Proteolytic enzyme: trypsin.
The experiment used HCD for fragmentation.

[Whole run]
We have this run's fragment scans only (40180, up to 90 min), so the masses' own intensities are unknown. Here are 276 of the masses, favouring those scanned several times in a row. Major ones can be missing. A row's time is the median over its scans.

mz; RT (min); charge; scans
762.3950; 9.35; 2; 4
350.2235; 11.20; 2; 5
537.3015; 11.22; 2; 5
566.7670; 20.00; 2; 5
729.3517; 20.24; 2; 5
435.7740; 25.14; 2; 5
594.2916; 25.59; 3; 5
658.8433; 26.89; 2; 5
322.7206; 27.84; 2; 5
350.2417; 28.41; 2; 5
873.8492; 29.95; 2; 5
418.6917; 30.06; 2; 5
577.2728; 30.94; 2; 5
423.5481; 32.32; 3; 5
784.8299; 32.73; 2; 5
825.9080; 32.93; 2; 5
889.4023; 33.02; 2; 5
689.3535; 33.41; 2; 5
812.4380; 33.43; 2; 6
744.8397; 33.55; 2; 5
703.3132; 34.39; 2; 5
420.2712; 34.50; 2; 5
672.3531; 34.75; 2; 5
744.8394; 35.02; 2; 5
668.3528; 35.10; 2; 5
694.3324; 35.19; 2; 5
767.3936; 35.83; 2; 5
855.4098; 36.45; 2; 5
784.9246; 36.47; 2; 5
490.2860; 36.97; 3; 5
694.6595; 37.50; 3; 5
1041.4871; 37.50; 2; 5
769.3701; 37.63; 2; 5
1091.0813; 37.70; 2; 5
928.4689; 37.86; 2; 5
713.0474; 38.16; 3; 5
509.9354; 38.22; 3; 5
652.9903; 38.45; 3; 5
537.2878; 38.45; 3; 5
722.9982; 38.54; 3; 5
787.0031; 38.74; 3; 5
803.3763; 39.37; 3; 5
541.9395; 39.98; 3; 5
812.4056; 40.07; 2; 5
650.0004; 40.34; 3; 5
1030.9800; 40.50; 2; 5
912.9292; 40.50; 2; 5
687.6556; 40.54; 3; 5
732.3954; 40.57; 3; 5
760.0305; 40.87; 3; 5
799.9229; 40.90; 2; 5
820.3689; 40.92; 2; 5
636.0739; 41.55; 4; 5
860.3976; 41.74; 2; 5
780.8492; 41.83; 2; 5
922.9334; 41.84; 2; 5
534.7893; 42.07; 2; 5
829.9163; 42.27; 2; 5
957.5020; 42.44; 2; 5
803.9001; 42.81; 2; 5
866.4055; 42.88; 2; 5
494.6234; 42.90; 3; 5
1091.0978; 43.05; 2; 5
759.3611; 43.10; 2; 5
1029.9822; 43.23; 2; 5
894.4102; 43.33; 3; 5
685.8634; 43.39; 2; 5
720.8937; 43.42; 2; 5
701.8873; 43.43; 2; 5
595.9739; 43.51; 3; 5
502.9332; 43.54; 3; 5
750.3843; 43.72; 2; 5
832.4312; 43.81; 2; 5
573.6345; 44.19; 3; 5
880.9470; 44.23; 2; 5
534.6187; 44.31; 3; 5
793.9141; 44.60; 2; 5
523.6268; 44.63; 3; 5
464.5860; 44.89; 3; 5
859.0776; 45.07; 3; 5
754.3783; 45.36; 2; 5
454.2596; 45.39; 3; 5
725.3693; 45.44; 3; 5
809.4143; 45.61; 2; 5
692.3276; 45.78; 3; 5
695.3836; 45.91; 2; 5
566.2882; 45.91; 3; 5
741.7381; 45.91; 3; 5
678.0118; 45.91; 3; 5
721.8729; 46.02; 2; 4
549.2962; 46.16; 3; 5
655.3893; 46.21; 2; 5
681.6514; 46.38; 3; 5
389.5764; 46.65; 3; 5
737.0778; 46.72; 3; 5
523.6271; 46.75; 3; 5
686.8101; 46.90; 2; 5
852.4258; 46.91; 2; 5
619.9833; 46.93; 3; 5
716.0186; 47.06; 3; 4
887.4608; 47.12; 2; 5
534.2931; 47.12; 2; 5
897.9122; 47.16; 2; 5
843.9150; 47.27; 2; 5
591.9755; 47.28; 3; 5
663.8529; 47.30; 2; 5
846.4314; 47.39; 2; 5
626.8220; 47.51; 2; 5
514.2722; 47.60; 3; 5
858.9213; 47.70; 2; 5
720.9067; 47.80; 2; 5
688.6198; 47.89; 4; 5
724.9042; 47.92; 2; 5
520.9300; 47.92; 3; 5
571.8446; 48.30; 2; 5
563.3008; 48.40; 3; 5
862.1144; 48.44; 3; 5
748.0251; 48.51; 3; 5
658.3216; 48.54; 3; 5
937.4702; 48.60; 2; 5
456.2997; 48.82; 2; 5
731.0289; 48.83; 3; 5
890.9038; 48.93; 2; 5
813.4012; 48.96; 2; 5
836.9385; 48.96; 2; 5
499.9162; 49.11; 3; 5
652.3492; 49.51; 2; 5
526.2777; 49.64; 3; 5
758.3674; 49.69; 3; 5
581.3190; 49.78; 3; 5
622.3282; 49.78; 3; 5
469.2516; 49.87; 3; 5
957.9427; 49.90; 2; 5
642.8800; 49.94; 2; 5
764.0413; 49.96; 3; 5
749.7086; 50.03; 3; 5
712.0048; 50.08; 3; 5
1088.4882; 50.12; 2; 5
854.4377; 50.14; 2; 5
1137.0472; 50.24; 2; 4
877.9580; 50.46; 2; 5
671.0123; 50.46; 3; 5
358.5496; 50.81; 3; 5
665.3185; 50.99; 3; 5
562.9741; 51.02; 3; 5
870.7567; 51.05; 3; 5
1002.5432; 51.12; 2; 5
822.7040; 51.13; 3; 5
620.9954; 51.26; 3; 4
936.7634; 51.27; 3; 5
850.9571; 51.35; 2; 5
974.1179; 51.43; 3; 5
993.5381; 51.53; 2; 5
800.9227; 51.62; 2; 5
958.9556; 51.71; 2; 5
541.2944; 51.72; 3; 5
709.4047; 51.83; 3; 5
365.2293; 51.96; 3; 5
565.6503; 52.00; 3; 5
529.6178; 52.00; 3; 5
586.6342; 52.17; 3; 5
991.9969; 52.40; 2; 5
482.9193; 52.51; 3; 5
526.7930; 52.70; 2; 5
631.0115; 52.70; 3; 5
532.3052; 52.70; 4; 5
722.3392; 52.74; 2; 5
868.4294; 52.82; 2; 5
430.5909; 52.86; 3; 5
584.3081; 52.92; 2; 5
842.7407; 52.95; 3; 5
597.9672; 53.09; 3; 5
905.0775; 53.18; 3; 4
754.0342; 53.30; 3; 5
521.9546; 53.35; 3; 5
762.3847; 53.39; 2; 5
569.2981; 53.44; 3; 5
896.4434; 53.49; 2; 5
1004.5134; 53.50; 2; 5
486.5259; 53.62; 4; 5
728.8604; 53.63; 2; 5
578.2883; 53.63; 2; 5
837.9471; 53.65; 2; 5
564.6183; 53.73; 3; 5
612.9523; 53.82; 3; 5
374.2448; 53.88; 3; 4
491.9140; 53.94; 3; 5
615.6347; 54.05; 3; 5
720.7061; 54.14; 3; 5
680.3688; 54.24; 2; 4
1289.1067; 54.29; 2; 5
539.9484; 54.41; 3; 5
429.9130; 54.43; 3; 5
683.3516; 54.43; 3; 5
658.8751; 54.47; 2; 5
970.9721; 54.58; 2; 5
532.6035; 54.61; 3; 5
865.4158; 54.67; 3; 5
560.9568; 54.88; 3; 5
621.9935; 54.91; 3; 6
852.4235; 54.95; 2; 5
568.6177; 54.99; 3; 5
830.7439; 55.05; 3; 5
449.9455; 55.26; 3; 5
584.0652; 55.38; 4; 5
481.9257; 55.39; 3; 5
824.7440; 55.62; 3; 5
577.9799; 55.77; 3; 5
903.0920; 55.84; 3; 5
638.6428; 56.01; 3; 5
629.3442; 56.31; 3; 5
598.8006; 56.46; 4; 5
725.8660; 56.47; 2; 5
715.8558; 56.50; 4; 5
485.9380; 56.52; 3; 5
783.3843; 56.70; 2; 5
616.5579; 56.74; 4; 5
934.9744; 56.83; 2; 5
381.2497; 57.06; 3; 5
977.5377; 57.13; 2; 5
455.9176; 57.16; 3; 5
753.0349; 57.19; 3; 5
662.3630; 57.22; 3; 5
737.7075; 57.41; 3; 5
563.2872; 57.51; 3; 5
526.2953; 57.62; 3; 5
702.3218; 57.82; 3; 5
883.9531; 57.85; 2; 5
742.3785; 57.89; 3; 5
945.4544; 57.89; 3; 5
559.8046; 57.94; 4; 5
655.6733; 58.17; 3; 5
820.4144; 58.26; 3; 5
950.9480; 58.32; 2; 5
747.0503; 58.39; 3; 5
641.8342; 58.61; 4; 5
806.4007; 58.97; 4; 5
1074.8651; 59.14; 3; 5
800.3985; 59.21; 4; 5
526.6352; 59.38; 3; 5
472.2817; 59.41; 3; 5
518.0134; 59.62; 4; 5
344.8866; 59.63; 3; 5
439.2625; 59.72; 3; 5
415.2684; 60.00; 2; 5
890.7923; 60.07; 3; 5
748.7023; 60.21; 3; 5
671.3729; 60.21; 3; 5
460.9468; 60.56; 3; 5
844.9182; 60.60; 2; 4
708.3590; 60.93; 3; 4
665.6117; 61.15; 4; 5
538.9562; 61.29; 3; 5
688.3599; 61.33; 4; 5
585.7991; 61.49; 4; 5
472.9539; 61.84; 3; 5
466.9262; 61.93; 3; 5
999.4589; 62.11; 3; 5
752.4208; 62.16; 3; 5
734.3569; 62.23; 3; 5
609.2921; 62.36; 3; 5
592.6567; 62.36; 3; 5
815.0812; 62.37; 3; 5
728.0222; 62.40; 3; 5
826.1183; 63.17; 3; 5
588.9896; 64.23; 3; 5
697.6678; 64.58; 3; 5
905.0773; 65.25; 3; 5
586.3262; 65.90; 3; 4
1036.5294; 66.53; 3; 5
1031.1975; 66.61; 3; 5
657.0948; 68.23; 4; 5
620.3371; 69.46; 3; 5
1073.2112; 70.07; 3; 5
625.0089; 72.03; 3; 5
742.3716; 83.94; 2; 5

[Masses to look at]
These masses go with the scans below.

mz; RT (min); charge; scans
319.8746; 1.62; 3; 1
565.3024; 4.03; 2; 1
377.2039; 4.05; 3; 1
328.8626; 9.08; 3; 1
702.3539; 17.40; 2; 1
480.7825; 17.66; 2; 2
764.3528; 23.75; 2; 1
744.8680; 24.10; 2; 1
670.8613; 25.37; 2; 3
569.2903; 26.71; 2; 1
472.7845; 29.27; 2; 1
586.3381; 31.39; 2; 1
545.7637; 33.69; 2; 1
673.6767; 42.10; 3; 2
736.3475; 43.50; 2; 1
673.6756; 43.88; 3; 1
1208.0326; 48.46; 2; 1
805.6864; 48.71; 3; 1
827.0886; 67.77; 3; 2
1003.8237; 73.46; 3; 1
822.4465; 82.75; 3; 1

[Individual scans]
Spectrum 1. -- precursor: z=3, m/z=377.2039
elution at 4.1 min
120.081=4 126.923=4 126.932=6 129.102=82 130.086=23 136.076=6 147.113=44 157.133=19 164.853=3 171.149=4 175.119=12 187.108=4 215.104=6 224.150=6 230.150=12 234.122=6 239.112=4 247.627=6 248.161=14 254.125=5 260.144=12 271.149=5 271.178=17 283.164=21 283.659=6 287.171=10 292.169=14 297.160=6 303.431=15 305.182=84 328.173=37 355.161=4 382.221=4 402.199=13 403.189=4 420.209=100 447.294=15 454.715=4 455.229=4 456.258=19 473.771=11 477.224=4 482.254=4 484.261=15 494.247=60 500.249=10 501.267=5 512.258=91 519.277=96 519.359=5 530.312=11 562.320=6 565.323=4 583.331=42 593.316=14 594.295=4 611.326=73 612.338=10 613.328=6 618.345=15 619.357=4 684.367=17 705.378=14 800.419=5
Annotated peaks:
* 147.113 = y1
* 248.161 = y2
* 305.182 = y3
* 420.209 = y4
* 519.277 = y5
* 260.144 = y5++
* 618.345 = y6
* 705.378 = y7
* 271.149 = b2
* 328.173 = b3
* 512.258 = b5
* 611.326 = b6
* 129.102 = y1-H2O
* 130.086 = y1-NH3
* 230.150 = y2-H2O
* 287.171 = y3-H2O
* 402.199 = y4-H2O
* 501.267 = y5-H2O
* 254.125 = b2-NH3
* 494.247 = b5-H2O
* 247.627 = b5-H2O++
* 593.316 = b6-H2O
* 594.295 = b6-NH3
* 297.160 = b6-H2O++
* 484.261 = a5
* 583.331 = a6
* 187.108 = internal SV
* 215.104 = internal VD
Candidate: NRGPSVVDGTK
Assignment confidence: 0.99

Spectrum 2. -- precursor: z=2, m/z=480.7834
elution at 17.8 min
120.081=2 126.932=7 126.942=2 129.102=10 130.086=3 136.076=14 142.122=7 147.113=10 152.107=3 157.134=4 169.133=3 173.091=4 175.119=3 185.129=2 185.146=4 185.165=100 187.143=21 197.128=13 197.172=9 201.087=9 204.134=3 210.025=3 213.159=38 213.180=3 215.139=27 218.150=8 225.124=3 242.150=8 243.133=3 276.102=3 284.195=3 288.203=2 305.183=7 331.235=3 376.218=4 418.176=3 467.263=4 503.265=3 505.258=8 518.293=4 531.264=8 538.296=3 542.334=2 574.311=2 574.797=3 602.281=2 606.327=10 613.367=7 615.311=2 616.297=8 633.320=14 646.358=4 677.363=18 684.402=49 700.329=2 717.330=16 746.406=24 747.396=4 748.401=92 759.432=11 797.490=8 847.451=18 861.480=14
Annotated peaks:
* 147.113 = y1
* 218.150 = y2
* 331.235 = y3
* 606.327 = y5
* 677.363 = y6
* 748.401 = y7
* 861.480 = y8
* 213.159 = b2
* 284.195 = b3
* 129.102 = y1-H2O
* 130.086 = y1-NH3
* 613.367 = y6-CH4SO
* 684.402 = y7-CH4SO
* 797.490 = y8-CH4SO
* 185.165 = a2
* 157.134 = internal LA-CO
* 185.129 = internal LA
* 242.150 = internal QL
* 276.102 = internal M(ox)Q
* 418.176 = internal AAM(ox)Q
Candidate: VLAAM(ox)QLAK
Assignment confidence: 0.99

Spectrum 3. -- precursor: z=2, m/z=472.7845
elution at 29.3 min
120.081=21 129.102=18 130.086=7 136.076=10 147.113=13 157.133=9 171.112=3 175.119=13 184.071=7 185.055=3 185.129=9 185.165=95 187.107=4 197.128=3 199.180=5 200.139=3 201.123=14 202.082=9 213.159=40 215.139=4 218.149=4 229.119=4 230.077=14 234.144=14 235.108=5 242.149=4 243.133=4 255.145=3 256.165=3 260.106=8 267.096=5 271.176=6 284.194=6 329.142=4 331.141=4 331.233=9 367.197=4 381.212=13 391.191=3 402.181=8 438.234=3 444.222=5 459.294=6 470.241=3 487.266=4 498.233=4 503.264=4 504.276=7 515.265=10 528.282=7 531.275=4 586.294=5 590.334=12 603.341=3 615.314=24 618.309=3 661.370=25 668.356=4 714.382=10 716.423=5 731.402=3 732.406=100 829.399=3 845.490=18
Relative to scan 2, this peptide measures about 16.00 Da lighter. Shared peaks include that scan's b2, b3, y1, y2 and y3. Moved by the same mass: that scan's y5 to 590.334, y6 to 661.370, y7 to 732.406, y8 to 845.490.
Annotated peaks:
* 147.113 = y1
* 218.149 = y2
* 331.233 = y3
* 459.294 = y4
* 590.334 = y5
* 661.370 = y6
* 732.406 = y7
* 845.490 = y8
* 213.159 = b2
* 284.194 = b3
* 129.102 = y1-H2O
* 130.086 = y1-NH3
* 200.139 = y2-H2O
* 201.123 = y2-NH3
* 185.165 = a2
* 157.133 = internal LA-CO
* 185.129 = internal LA
* 242.149 = internal QL
* 256.165 = internal LAA
* 260.106 = internal MQ
* 331.141 = internal AMQ
* 402.181 = internal AAMQ
Candidate: VLAAMQLAK
Assignment confidence: 0.99
Further peaks fit a co-eluting peptide: NDVSFFSK, charge 2, m/z 472.23; its peaks: b2 230.077, y2 234.144, y3 381.212, y4 528.282, y5 615.314, y6 714.382

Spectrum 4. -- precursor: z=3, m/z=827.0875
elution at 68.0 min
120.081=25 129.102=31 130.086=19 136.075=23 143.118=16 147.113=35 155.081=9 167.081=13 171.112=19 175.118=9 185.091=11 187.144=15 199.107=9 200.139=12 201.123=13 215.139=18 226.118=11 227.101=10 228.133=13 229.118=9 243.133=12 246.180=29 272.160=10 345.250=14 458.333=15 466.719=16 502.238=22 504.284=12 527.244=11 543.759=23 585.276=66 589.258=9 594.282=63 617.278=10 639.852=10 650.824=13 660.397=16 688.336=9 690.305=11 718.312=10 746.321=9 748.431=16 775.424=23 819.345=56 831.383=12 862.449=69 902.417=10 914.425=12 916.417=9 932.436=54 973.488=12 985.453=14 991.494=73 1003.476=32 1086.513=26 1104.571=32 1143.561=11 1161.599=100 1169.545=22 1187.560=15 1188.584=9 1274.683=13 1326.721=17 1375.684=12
Annotated peaks:
* 147.113 = y1
* 246.180 = y2
* 345.250 = y3
* 458.333 = y4
* 660.397 = y6
* 775.424 = y7
* 862.449 = y8
* 991.494 = y9
* 1104.571 = y10
* 1161.599 = y11
* 1274.683 = y12
* 199.107 = b2
* 527.244 = b5
* 690.305 = b6
* 819.345 = b7
* 932.436 = b8
* 1003.476 = b9
* 1375.684 = b13
* 129.102 = y1-H2O
* 130.086 = y1-NH3
* 973.488 = y9-H2O
* 914.425 = b8-H2O
* 985.453 = b9-H2O
* 1086.513 = b10-H2O
* 1187.560 = b11-H2O
* 171.112 = a2
* 187.144 = internal TL-CO
* 201.123 = internal DL-CO
* 215.139 = internal TL
* 227.101 = internal PE
* 229.118 = internal DL
* 243.133 = internal EI
* 272.160 = internal TLG
* 589.258 = internal PEQAY
* 136.075 = immonium Y
Candidate: TPEQAYEIATTLGIESDSDLVVK
Assignment confidence: 0.98

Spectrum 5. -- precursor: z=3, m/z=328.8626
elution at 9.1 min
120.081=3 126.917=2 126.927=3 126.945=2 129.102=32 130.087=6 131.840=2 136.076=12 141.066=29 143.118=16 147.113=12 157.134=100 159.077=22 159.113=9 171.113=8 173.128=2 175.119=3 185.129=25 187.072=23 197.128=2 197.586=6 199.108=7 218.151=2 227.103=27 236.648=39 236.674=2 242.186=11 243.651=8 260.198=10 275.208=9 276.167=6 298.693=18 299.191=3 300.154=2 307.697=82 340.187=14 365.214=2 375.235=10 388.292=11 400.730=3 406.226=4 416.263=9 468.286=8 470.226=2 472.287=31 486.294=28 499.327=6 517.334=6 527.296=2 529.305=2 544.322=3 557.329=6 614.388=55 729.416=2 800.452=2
Annotated peaks:
* 147.113 = y1
* 275.208 = y2
* 388.292 = y3
* 517.334 = y4
* 614.388 = y5
* 307.697 = y5++
* 729.416 = y6
* 365.214 = y6++
* 800.452 = y7
* 400.730 = y7++
* 185.129 = b2
* 129.102 = y1-H2O
* 130.087 = y1-NH3
* 499.327 = y4-H2O
* 298.693 = y5-H2O++
* 157.134 = a2
* 159.077 = internal AD-CO
* 187.072 = internal AD
* 199.108 = internal PE-CO
* 227.103 = internal PE
* 242.186 = internal IK
* 300.154 = internal IAD
* 340.187 = internal PEI
* 468.286 = internal PEIK
Candidate: AIADPEIKK
Assignment confidence: 0.98

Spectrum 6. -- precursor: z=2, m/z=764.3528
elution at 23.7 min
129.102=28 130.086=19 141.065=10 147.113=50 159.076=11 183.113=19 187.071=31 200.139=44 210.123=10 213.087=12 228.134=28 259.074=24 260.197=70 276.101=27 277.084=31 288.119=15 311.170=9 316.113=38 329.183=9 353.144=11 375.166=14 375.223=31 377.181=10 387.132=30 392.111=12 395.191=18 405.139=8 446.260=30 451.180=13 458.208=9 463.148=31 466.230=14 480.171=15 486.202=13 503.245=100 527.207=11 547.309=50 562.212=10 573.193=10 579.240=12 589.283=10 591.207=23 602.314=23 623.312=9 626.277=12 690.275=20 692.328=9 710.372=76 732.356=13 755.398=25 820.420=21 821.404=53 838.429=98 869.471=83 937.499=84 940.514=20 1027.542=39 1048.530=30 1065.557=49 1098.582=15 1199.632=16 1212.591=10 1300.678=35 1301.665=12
Annotated peaks:
* 147.113 = y1
* 260.197 = y2
* 375.223 = y3
* 446.260 = y4
* 547.309 = y5
* 710.372 = y6
* 838.429 = y7
* 937.499 = y8
* 1065.557 = y9
* 1212.591 = y10
* 187.071 = b2
* 316.113 = b3
* 463.148 = b4
* 591.207 = b5
* 690.275 = b6
* 129.102 = y1-H2O
* 130.086 = y1-NH3
* 820.420 = y7-H2O
* 821.404 = y7-NH3
* 1048.530 = y9-NH3
* 527.207 = b5-CH4SO
* 573.193 = b5-H2O
* 626.277 = b6-CH4SO
* 159.076 = a2
* 288.119 = a3
* 732.356 = parent-CH4SO++
* 200.139 = internal QV-CO
* 228.134 = internal QV
* 259.074 = internal EM(ox)-H2O
* 276.101 = internal M(ox)Q
* 277.084 = internal EM(ox)
* 375.166 = internal M(ox)QV
* 392.111 = internal DEM(ox)
* 451.180 = internal YTAD
Candidate: ADEM(ox)QVQYTADIK
Assignment confidence: 0.99

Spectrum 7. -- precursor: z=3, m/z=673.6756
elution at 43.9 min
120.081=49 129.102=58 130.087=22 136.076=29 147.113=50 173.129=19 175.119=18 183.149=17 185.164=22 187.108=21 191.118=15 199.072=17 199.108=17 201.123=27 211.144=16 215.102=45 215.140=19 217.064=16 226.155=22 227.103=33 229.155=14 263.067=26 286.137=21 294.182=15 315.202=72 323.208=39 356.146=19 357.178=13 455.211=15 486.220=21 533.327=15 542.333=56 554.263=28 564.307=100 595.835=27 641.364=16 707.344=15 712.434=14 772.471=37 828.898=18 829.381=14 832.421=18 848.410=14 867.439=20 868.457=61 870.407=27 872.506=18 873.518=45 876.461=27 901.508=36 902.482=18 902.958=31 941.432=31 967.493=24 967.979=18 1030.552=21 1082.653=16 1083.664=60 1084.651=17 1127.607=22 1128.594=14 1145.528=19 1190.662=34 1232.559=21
Annotated peaks:
* 147.113 = y1
* 315.202 = y3
* 868.457 = y8
* 1190.662 = y11
* 595.835 = y11++
* 867.439 = y16++
* 902.958 = y17++
* 215.102 = b2
* 286.137 = b3
* 357.178 = b4
* 486.220 = b5
* 129.102 = y1-H2O
* 130.087 = y1-NH3
* 201.123 = y2-NH3
* 187.108 = a2
* 323.208 = internal PPK
* 554.263 = internal PPPFD
* 120.081 = immonium F
Candidate: AE(me)AAEVDEPPKPPPFDPAK
Assignment confidence: 0.40

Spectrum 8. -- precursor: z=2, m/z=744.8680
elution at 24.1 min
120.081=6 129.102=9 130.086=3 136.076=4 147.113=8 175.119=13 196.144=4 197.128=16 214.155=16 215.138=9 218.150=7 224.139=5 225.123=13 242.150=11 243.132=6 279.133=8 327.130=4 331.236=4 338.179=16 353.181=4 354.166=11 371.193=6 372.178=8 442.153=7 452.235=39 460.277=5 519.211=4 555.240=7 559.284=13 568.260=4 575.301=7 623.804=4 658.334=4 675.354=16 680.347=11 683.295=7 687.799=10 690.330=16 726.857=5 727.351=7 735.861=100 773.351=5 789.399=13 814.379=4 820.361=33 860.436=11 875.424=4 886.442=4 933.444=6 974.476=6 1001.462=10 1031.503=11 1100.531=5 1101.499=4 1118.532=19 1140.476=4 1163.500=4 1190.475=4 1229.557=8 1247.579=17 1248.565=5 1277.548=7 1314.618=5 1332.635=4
Annotated peaks:
* 147.113 = y1
* 218.150 = y2
* 331.236 = y3
* 460.277 = y4
* 575.301 = y5
* 690.330 = y6
* 789.399 = y7
* 860.436 = y8
* 974.476 = y9
* 1031.503 = y10
* 1118.532 = y11
* 1247.579 = y12
* 242.150 = b2
* 371.193 = b3
* 129.102 = y1-H2O
* 130.086 = y1-NH3
* 1100.531 = y11-H2O
* 1101.499 = y11-NH3
* 1229.557 = y12-H2O
* 224.139 = b2-H2O
* 225.123 = b2-NH3
* 353.181 = b3-H2O
* 354.166 = b3-NH3
* 683.295 = b7-NH3
* 1140.476 = b11-H2O
* 214.155 = a2
* 735.861 = parent-H2O++
* 215.138 = internal LE-CO
* 243.132 = internal LE
Candidate: QLESGNAVDDELAK
Assignment confidence: 0.90

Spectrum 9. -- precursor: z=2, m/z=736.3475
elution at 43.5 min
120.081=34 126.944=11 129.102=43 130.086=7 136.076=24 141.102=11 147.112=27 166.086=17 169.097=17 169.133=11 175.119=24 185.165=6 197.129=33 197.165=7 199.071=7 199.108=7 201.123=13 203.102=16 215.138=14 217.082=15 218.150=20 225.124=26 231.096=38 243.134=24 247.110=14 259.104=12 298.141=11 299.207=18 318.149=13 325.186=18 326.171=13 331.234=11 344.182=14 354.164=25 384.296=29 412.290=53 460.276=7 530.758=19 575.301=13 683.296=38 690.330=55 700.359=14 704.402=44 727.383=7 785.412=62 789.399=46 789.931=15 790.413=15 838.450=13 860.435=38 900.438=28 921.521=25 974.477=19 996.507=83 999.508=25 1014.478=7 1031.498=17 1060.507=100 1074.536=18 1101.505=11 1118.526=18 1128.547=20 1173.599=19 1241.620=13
Compared with scan 8, the neutral mass is about 17.04 Da lighter. The peaks in common include that scan's y4, y5, y6, y7, y8, y9, y10 and y11.
Annotated peaks:
* 147.112 = y1
* 218.150 = y2
* 331.234 = y3
* 460.276 = y4
* 575.301 = y5
* 690.330 = y6
* 789.399 = y7
* 860.435 = y8
* 974.477 = y9
* 1031.498 = y10
* 1118.526 = y11
* 225.124 = b2
* 354.164 = b3
* 683.296 = b7
* 129.102 = y1-H2O
* 130.086 = y1-NH3
* 201.123 = y2-NH3
* 1014.478 = y10-NH3
* 1101.505 = y11-NH3
* 197.129 = a2
* 326.171 = a3
* 259.104 = internal SGN
Candidate: (pyro)-QLESGNAVDDELAK
Assignment confidence: 0.99

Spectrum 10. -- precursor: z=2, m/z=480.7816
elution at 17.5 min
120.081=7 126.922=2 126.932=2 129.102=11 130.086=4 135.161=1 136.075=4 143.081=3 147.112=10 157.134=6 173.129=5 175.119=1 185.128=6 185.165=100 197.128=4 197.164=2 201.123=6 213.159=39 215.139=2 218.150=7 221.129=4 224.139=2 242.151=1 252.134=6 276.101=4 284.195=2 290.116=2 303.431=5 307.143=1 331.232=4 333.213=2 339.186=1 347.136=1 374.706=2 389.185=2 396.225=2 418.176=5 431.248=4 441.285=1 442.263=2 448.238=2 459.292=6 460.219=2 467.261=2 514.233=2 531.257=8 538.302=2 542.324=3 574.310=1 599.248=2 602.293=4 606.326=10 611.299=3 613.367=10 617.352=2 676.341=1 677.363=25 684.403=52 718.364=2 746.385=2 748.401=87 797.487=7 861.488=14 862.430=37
The same precursor as scan 2 and at about the same time. The peaks in common include that scan's b3, y1, y2, y3, y5, y6, y7 and y8.
Annotated peaks:
* 147.112 = y1
* 218.150 = y2
* 331.232 = y3
* 459.292 = y4
* 606.326 = y5
* 677.363 = y6
* 339.186 = y6++
* 748.401 = y7
* 374.706 = y7++
* 861.488 = y8
* 431.248 = y8++
* 213.159 = b2
* 284.195 = b3
* 129.102 = y1-H2O
* 130.086 = y1-NH3
* 201.123 = y2-NH3
* 442.263 = y4-NH3
* 613.367 = y6-CH4SO
* 684.403 = y7-CH4SO
* 797.487 = y8-CH4SO
* 185.165 = a2
* 143.081 = internal AA
* 157.134 = internal LA-CO
* 185.128 = internal LA
* 242.151 = internal QL
* 276.101 = internal M(ox)Q
* 290.116 = internal AAM(ox)
* 347.136 = internal AM(ox)Q
* 389.185 = internal M(ox)QL
* 418.176 = internal AAM(ox)Q
* 460.219 = internal AM(ox)QL
Candidate: VLAAM(ox)QLAK
Assignment confidence: 0.99

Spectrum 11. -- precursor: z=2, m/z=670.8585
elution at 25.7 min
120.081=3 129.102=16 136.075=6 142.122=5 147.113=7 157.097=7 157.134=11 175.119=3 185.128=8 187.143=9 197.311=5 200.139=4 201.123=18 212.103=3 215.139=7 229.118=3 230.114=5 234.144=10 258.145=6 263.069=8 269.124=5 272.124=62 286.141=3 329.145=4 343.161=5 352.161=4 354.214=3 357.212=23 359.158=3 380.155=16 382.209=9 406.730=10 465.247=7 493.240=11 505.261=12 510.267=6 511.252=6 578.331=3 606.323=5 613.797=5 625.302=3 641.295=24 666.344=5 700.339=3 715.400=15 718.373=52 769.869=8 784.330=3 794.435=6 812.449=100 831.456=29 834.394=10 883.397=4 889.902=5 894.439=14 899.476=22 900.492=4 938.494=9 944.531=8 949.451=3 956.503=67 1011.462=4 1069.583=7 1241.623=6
Annotated peaks:
* 147.113 = y1
* 505.261 = y4
* 715.400 = y6
* 812.449 = y7
* 406.730 = y7++
* 899.476 = y8
* 956.503 = y9
* 1069.583 = y10
* 1241.623 = y12
* 157.097 = b2
* 272.124 = b3
* 258.145 = y2-H2O
* 794.435 = y7-H2O
* 938.494 = y9-H2O
* 511.252 = b6-H2O
* 129.102 = a2
* 187.143 = internal IT-CO
* 201.123 = internal DI-CO
* 212.103 = internal TQ-H2O
* 215.139 = internal IT
* 229.118 = internal DI
* 230.114 = internal TQ
* 286.141 = internal GDI
* 343.161 = internal GDIG
* 359.158 = internal TQE
* 666.344 = internal PPITQE
Candidate: VGDIGSPPITQEK
Assignment confidence: 0.99

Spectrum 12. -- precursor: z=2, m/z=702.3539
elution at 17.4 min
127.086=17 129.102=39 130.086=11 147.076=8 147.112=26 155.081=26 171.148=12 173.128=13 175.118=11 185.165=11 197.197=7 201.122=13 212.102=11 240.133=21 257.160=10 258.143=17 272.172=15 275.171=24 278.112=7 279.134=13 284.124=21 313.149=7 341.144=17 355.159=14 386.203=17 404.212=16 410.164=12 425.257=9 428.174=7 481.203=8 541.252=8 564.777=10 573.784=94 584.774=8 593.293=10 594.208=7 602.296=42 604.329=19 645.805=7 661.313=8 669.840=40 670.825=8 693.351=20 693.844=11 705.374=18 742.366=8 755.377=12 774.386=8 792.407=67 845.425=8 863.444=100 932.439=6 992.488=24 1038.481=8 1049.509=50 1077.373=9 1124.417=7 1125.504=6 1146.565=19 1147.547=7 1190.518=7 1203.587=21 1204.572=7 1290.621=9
Annotated peaks:
* 147.112 = y1
* 275.171 = y2
* 404.212 = y3
* 604.329 = y5
* 705.374 = y6
* 792.407 = y7
* 863.444 = y8
* 992.488 = y9
* 1049.509 = y10
* 1146.565 = y11
* 573.784 = y11++
* 1203.587 = y12
* 602.296 = y12++
* 1290.621 = y13
* 645.805 = y13++
* 201.122 = b2
* 258.143 = b3
* 129.102 = y1-H2O
* 130.086 = y1-NH3
* 257.160 = y2-H2O
* 386.203 = y3-H2O
* 845.425 = y8-H2O
* 564.777 = y11-H2O++
* 593.293 = y12-H2O++
* 240.133 = b3-H2O
* 173.128 = a2
* 693.351 = parent-H2O++
* 693.844 = parent-NH3++
* 127.086 = internal GP-CO
* 155.081 = internal GP
* 212.102 = internal GPG
* 284.124 = internal PGE
* 341.144 = internal GPGE
* 355.159 = internal PGEA
Candidate: LSGPGEASTSIEQK
Assignment confidence: 0.99

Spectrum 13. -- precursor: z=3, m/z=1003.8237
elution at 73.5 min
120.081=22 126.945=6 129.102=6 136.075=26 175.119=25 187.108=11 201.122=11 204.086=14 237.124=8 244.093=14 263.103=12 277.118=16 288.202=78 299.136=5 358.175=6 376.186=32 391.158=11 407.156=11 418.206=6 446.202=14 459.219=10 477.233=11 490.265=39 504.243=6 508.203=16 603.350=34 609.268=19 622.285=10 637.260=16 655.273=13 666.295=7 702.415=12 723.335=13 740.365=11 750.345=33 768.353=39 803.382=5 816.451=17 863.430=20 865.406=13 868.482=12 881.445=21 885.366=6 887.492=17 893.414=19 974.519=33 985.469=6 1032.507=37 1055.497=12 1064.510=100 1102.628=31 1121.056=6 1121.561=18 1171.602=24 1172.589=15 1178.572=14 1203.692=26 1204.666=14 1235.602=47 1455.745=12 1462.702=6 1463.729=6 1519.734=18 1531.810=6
Annotated peaks:
* 175.119 = y1
* 288.202 = y2
* 490.265 = y4
* 603.350 = y5
* 702.415 = y6
* 816.451 = y7
* 887.492 = y8
* 974.519 = y9
* 1121.561 = y10
* 1178.572 = y11
* 1235.602 = y12
* 1519.734 = y16
* 1064.510 = y22++
* 1121.056 = y23++
* 508.203 = b4
* 655.273 = b5
* 768.353 = b6
* 881.445 = b7
* 1171.602 = y12-CH4SO
* 1455.745 = y16-CH4SO
* 1032.507 = y22-CH4SO++
* 1055.497 = y22-H2O++
* 637.260 = b5-H2O
* 750.345 = b6-H2O
* 863.430 = b7-H2O
* 237.124 = a2
* 740.365 = a6
* 201.122 = internal IS
* 244.093 = internal QD
* 263.103 = internal DF
* 299.136 = internal PSGG
* 376.186 = internal DFL
* 391.158 = internal QDF
* 407.156 = internal YQD
* 446.202 = internal PSGGF
* 504.243 = internal QDFL
* 609.268 = internal PSGGFY
* 120.081 = immonium F
* 136.075 = immonium Y
Candidate: TYQDFLIPSGGFYGGGLGGM(ox)SANVISDIR via the M+1 peak
Assignment confidence: 0.99

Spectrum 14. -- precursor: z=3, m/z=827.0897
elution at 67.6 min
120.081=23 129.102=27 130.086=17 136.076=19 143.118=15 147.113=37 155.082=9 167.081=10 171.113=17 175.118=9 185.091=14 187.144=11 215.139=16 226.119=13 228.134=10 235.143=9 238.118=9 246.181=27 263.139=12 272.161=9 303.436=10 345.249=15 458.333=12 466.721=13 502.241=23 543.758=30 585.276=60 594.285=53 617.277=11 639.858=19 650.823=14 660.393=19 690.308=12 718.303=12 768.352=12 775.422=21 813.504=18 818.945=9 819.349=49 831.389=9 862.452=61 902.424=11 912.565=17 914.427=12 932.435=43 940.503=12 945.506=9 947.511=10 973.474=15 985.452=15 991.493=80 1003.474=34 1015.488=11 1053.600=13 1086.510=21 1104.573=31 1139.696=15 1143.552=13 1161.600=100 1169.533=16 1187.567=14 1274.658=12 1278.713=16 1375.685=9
The same precursor as scan 4 and at about the same time. Recurring here: that scan's y3, y4, y6, y7, y8, y9, y10 and y11.
Annotated peaks:
* 147.113 = y1
* 246.181 = y2
* 345.249 = y3
* 458.333 = y4
* 660.393 = y6
* 775.422 = y7
* 862.452 = y8
* 991.493 = y9
* 1104.573 = y10
* 1161.600 = y11
* 690.308 = b6
* 819.349 = b7
* 932.435 = b8
* 1003.474 = b9
* 1375.685 = b13
* 129.102 = y1-H2O
* 130.086 = y1-NH3
* 973.474 = y9-H2O
* 914.427 = b8-H2O
* 1086.510 = b10-H2O
* 1187.567 = b11-H2O
* 171.113 = a2
* 187.144 = internal TL-CO
* 215.139 = internal TL
* 272.161 = internal TLG
* 718.303 = internal PEQAYE
* 136.076 = immonium Y
Candidate: TPEQAYEIATTLGIESDSDLVVK
Assignment confidence: 0.98

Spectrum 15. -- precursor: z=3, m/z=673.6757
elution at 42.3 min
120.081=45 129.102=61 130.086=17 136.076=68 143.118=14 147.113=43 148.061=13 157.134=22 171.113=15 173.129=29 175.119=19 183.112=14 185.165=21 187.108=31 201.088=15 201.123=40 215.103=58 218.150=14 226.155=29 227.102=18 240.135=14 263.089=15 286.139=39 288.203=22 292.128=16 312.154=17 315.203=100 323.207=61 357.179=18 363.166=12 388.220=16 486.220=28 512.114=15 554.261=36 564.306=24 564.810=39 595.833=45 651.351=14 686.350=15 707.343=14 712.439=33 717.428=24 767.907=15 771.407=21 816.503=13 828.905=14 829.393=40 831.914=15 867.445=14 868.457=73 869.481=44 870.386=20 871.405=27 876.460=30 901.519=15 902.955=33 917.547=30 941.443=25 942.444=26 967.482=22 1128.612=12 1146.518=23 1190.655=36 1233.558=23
Annotated peaks:
* 147.113 = y1
* 218.150 = y2
* 315.203 = y3
* 771.407 = y7
* 868.457 = y8
* 1190.655 = y11
* 595.833 = y11++
* 831.914 = y15++
* 867.445 = y16++
* 902.955 = y17++
* 215.103 = b2
* 286.139 = b3
* 357.179 = b4
* 486.220 = b5
* 129.102 = y1-H2O
* 130.086 = y1-NH3
* 201.123 = y2-NH3
* 651.351 = y12-H2O++
* 187.108 = a2
* 323.207 = internal PPK
* 554.261 = internal PPPFD
* 120.081 = immonium F
Candidate: AE(me)AAEVDEPPKPPPFDPAK
Assignment confidence: 0.85

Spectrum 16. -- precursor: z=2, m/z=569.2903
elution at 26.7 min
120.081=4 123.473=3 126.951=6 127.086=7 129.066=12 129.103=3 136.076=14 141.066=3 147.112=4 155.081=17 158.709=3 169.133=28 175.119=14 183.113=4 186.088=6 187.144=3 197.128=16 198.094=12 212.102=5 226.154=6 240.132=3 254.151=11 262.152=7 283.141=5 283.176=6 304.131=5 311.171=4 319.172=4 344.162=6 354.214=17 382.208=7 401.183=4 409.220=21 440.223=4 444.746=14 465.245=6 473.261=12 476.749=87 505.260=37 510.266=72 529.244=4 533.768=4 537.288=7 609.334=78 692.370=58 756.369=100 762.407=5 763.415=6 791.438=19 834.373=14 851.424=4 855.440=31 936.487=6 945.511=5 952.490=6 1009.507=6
Annotated peaks:
* 175.119 = y1
* 262.152 = y2
* 409.220 = y3
* 510.266 = y4
* 609.334 = y5
* 756.369 = y6
* 855.440 = y7
* 952.490 = y8
* 476.749 = y8++
* 1009.507 = y9
* 505.260 = y9++
* 533.768 = y10++
* 129.066 = b2
* 186.088 = b3
* 283.141 = b4
* 382.208 = b5
* 529.244 = b6
* 692.370 = y6-CH4SO
* 791.438 = y7-CH4SO
* 945.511 = y9-CH4SO
* 473.261 = y9-CH4SO++
* 465.245 = b6-CH4SO
* 354.214 = a5
* 537.288 = parent-CH4SO++
* 127.086 = internal GP-CO
* 155.081 = internal GP
* 169.133 = internal PV-CO
* 197.128 = internal PV
* 212.102 = internal GGP
* 254.151 = internal GPV
* 311.171 = internal GGPV
* 344.162 = internal PVM(ox)
* 401.183 = internal GPVM(ox)
* 120.081 = immonium F
Candidate: AGGPVM(ox)VTFSR
Assignment confidence: 0.99

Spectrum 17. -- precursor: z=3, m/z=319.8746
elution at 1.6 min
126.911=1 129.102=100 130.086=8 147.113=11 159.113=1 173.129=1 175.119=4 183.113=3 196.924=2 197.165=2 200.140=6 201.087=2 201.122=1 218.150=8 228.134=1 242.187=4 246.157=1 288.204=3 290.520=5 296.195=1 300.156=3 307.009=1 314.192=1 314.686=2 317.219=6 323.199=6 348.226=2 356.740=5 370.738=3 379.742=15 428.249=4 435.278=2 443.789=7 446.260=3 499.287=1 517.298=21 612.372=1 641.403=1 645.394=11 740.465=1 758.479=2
Annotated peaks:
* 147.113 = y1
* 218.150 = y2
* 317.219 = y3
* 159.113 = y3++
* 446.260 = y4
* 517.298 = y5
* 645.394 = y6
* 323.199 = y6++
* 758.479 = y7
* 379.742 = y7++
* 443.789 = y8++
* 200.140 = b2
* 641.403 = b6
* 740.465 = b7
* 370.738 = b7++
* 129.102 = y1-H2O
* 130.086 = y1-NH3
* 201.122 = y2-NH3
* 428.249 = y4-H2O
* 499.287 = y5-H2O
* 314.192 = y6-H2O++
* 314.686 = y6-NH3++
* 435.278 = y8-NH3++
* 183.113 = b2-NH3
* 296.195 = b3-NH3
* 201.087 = internal AE
* 242.187 = internal KL
* 300.156 = internal AEV
Candidate: AKLKAEVAK
Assignment confidence: 0.99

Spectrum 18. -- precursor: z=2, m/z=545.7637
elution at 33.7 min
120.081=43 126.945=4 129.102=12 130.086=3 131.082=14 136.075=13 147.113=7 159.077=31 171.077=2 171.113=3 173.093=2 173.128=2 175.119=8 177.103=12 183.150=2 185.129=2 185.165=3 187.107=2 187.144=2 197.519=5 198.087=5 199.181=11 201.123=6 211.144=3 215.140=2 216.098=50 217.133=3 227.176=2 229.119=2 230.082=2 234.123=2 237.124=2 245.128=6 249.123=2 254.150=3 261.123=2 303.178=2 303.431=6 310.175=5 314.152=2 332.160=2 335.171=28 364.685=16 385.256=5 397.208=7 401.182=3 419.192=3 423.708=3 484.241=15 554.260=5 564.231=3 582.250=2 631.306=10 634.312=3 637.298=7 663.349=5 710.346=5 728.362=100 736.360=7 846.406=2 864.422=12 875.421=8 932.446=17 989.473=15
Annotated peaks:
* 147.113 = y1
* 310.175 = y2
* 397.208 = y3
* 484.241 = y4
* 631.306 = y5
* 728.362 = y6
* 364.685 = y6++
* 932.446 = y8
* 989.473 = y9
* 159.077 = b2
* 216.098 = b3
* 129.102 = y1-H2O
* 130.086 = y1-NH3
* 710.346 = y6-H2O
* 198.087 = b3-H2O
* 131.082 = a2
* 217.133 = internal FP-CO
* 245.128 = internal FP
* 314.152 = internal PFS-H2O
* 332.160 = internal PFS
* 419.192 = internal PFSS
* 120.081 = immonium F
* 136.075 = immonium Y
Candidate: TGGFPFSSYK
Assignment confidence: 0.99

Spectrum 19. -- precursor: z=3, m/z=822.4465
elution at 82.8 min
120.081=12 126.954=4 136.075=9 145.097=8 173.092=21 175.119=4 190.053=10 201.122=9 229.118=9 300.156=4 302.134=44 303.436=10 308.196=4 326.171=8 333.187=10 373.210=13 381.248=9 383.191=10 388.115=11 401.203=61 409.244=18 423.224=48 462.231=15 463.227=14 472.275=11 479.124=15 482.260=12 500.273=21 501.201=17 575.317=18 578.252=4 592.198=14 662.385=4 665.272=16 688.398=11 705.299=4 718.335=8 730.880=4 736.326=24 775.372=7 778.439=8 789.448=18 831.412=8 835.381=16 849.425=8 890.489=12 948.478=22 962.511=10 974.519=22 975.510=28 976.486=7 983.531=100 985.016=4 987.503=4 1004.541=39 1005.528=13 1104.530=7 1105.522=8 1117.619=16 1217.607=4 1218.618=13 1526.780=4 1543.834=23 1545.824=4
Annotated peaks:
* 175.119 = y1
* 333.187 = y3
* 462.231 = y4
* 575.317 = y5
* 688.398 = y6
* 789.448 = y7
* 890.489 = y8
* 1004.541 = y9
* 1117.619 = y10
* 1543.834 = y14
* 983.531 = y18++
* 173.092 = b2
* 302.134 = b3
* 401.203 = b4
* 500.273 = b5
* 987.503 = y9-NH3
* 974.519 = y18-H2O++
* 383.191 = b4-H2O
* 482.260 = b5-H2O
* 1217.607 = b12-H2O
* 145.097 = a2
* 373.210 = a4
* 472.275 = a5
* 201.122 = internal SL
* 229.118 = internal EV
* 300.156 = internal AEV
* 308.196 = internal PPI
* 326.171 = internal PID
* 423.224 = internal PPID
Candidate: TAEVVPPIDPESLLNTTLLEASR
Assignment confidence: 0.99

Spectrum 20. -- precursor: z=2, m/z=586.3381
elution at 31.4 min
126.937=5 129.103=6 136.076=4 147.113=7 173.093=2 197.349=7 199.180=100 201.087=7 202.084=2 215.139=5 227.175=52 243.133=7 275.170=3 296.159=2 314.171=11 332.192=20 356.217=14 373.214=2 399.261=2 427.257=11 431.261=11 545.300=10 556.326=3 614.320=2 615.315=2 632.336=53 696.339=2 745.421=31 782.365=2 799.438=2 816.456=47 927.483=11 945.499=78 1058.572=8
Annotated peaks:
* 147.113 = y1
* 275.170 = y2
* 332.192 = y3
* 431.261 = y4
* 545.300 = y5
* 632.336 = y6
* 745.421 = y7
* 373.214 = y7++
* 816.456 = y8
* 945.499 = y9
* 1058.572 = y10
* 227.175 = b2
* 356.217 = b3
* 427.257 = b4
* 129.103 = y1-H2O
* 614.320 = y6-H2O
* 615.315 = y6-NH3
* 799.438 = y8-NH3
* 927.483 = y9-H2O
* 199.180 = a2
* 399.261 = a4
* 173.093 = internal EA-CO
* 201.087 = internal EA
* 202.084 = internal SN
* 215.139 = internal LE-CO
* 243.133 = internal LE
* 296.159 = internal LEA-H2O
* 314.171 = internal LEA
Candidate: LLEAISNVGQK
Assignment confidence: 0.99

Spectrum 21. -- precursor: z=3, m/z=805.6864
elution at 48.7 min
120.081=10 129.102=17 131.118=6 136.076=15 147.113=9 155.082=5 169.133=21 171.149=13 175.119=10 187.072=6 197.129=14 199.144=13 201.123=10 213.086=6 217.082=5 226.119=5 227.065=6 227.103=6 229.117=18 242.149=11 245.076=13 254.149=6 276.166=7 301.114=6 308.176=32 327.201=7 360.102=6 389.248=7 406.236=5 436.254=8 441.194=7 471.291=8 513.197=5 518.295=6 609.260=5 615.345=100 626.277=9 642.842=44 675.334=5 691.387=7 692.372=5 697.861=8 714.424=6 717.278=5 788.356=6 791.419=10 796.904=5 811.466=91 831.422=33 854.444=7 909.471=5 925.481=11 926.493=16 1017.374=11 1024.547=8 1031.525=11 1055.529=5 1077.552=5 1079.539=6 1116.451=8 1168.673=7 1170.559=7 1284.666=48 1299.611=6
Annotated peaks:
* 175.119 = y1
* 276.166 = y2
* 389.248 = y3
* 518.295 = y4
* 615.345 = y5
* 308.176 = y5++
* 811.466 = y7
* 406.236 = y7++
* 926.493 = y8
* 1055.529 = y9
* 1170.559 = y10
* 1299.611 = y11
* 187.072 = b2
* 301.114 = b3
* 513.197 = b5
* 626.277 = b6
* 1017.374 = b9
* 1116.451 = b10
* 909.471 = y8-NH3
* 169.133 = internal PV-CO
* 197.129 = internal PV
* 201.123 = internal DL-CO
* 213.086 = internal PD
* 217.082 = internal ED-CO
* 227.065 = internal ED-H2O
* 227.103 = internal PE
* 229.117 = internal DL
* 245.076 = internal ED
* 360.102 = internal DED
* 441.194 = internal PDLD
* 717.278 = internal PDLDM(ox)E
Candidate: ADNPDLDM(ox)EVEDEDPVPEITR
Assignment confidence: 0.99

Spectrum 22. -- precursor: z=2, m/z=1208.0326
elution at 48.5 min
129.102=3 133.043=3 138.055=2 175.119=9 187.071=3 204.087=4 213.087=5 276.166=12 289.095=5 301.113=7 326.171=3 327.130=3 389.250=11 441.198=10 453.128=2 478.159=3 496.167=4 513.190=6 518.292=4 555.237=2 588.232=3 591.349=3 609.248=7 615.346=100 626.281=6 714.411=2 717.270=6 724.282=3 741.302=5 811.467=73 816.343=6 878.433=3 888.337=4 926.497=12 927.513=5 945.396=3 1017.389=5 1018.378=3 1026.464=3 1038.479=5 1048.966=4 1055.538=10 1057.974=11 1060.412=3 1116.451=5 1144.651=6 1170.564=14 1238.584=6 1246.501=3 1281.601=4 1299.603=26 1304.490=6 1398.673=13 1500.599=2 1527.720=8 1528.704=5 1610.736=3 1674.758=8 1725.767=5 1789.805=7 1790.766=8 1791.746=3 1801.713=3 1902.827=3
The same neutral mass as scan 21, in a different charge state and at about the same time. Shared peaks include that scan's y3, y4, y5, y7, y8, y9, y10 and y11.
Annotated peaks:
* 175.119 = y1
* 276.166 = y2
* 389.250 = y3
* 518.292 = y4
* 615.346 = y5
* 714.411 = y6
* 811.467 = y7
* 926.497 = y8
* 1055.538 = y9
* 1170.564 = y10
* 1299.603 = y11
* 1398.673 = y12
* 1527.720 = y13
* 1674.758 = y14
* 1057.974 = y18++
* 187.071 = b2
* 301.113 = b3
* 513.190 = b5
* 626.281 = b6
* 741.302 = b7
* 888.337 = b8
* 1017.389 = b9
* 1116.451 = b10
* 1281.601 = y11-H2O
* 1048.966 = y18-H2O++
* 496.167 = b5-NH3
* 609.248 = b6-NH3
* 724.282 = b7-NH3
* 213.087 = internal PD
* 326.171 = internal PDL
* 327.130 = internal DNP
* 441.198 = internal PDLD
* 588.232 = internal PDLDM(ox)
* 717.270 = internal PDLDM(ox)E
Candidate: ADNPDLDM(ox)EVEDEDPVPEITR
Assignment confidence: 0.99

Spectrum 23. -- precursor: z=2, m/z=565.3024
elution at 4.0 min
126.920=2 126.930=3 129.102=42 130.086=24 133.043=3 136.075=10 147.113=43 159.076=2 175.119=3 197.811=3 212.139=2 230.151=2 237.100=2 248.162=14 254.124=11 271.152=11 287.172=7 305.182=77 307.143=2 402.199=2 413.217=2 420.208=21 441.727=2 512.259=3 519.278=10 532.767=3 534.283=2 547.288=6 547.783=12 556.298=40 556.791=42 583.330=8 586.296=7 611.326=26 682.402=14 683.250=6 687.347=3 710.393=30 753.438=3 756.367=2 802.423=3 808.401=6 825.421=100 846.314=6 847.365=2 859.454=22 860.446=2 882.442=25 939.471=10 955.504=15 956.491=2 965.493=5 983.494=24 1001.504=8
The same neutral mass as scan 1, in a different charge state and at about the same time. Recurring here: that scan's b2, b5, b6, y1, y2, y3, y4 and y5.
Annotated peaks:
* 147.113 = y1
* 248.162 = y2
* 305.182 = y3
* 420.208 = y4
* 519.278 = y5
* 802.423 = y8
* 859.454 = y9
* 271.152 = b2
* 512.259 = b5
* 611.326 = b6
* 710.393 = b7
* 825.421 = b8
* 413.217 = b8++
* 882.442 = b9
* 441.727 = b9++
* 983.494 = b10
* 129.102 = y1-H2O
* 130.086 = y1-NH3
* 230.151 = y2-H2O
* 287.172 = y3-H2O
* 402.199 = y4-H2O
* 254.124 = b2-NH3
* 808.401 = b8-NH3
* 965.493 = b10-H2O
* 583.330 = a6
* 682.402 = a7
* 556.298 = parent-H2O++
* 556.791 = parent-NH3++
* 159.076 = internal GT
Candidate: NRGPSVVDGTK
Assignment confidence: 0.99

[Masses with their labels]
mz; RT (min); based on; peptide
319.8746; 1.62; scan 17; AKLKAEVAK
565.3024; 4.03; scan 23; NRGPSVVDGTK
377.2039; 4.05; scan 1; NRGPSVVDGTK
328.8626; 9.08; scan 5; AIADPEIKK
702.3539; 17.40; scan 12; LSGPGEASTSIEQK
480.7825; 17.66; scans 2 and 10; VLAAM(ox)QLAK
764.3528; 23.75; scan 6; ADEM(ox)QVQYTADIK
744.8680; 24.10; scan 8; QLESGNAVDDELAK
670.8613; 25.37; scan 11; VGDIGSPPITQEK
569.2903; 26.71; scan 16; AGGPVM(ox)VTFSR
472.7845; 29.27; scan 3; VLAAMQLAK
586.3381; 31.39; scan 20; LLEAISNVGQK
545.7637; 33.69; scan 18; TGGFPFSSYK
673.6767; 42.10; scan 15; AE(me)AAEVDEPPKPPPFDPAK
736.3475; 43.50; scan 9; (pyro)-QLESGNAVDDELAK
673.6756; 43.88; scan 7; AE(me)AAEVDEPPKPPPFDPAK (only a guess)
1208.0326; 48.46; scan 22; ADNPDLDM(ox)EVEDEDPVPEITR
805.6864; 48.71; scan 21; ADNPDLDM(ox)EVEDEDPVPEITR
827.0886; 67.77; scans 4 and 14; TPEQAYEIATTLGIESDSDLVVK
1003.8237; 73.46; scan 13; TYQDFLIPSGGFYGGGLGGM(ox)SANVISDIR via the M+1 peak
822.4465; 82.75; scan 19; TAEVVPPIDPESLLNTTLLEASR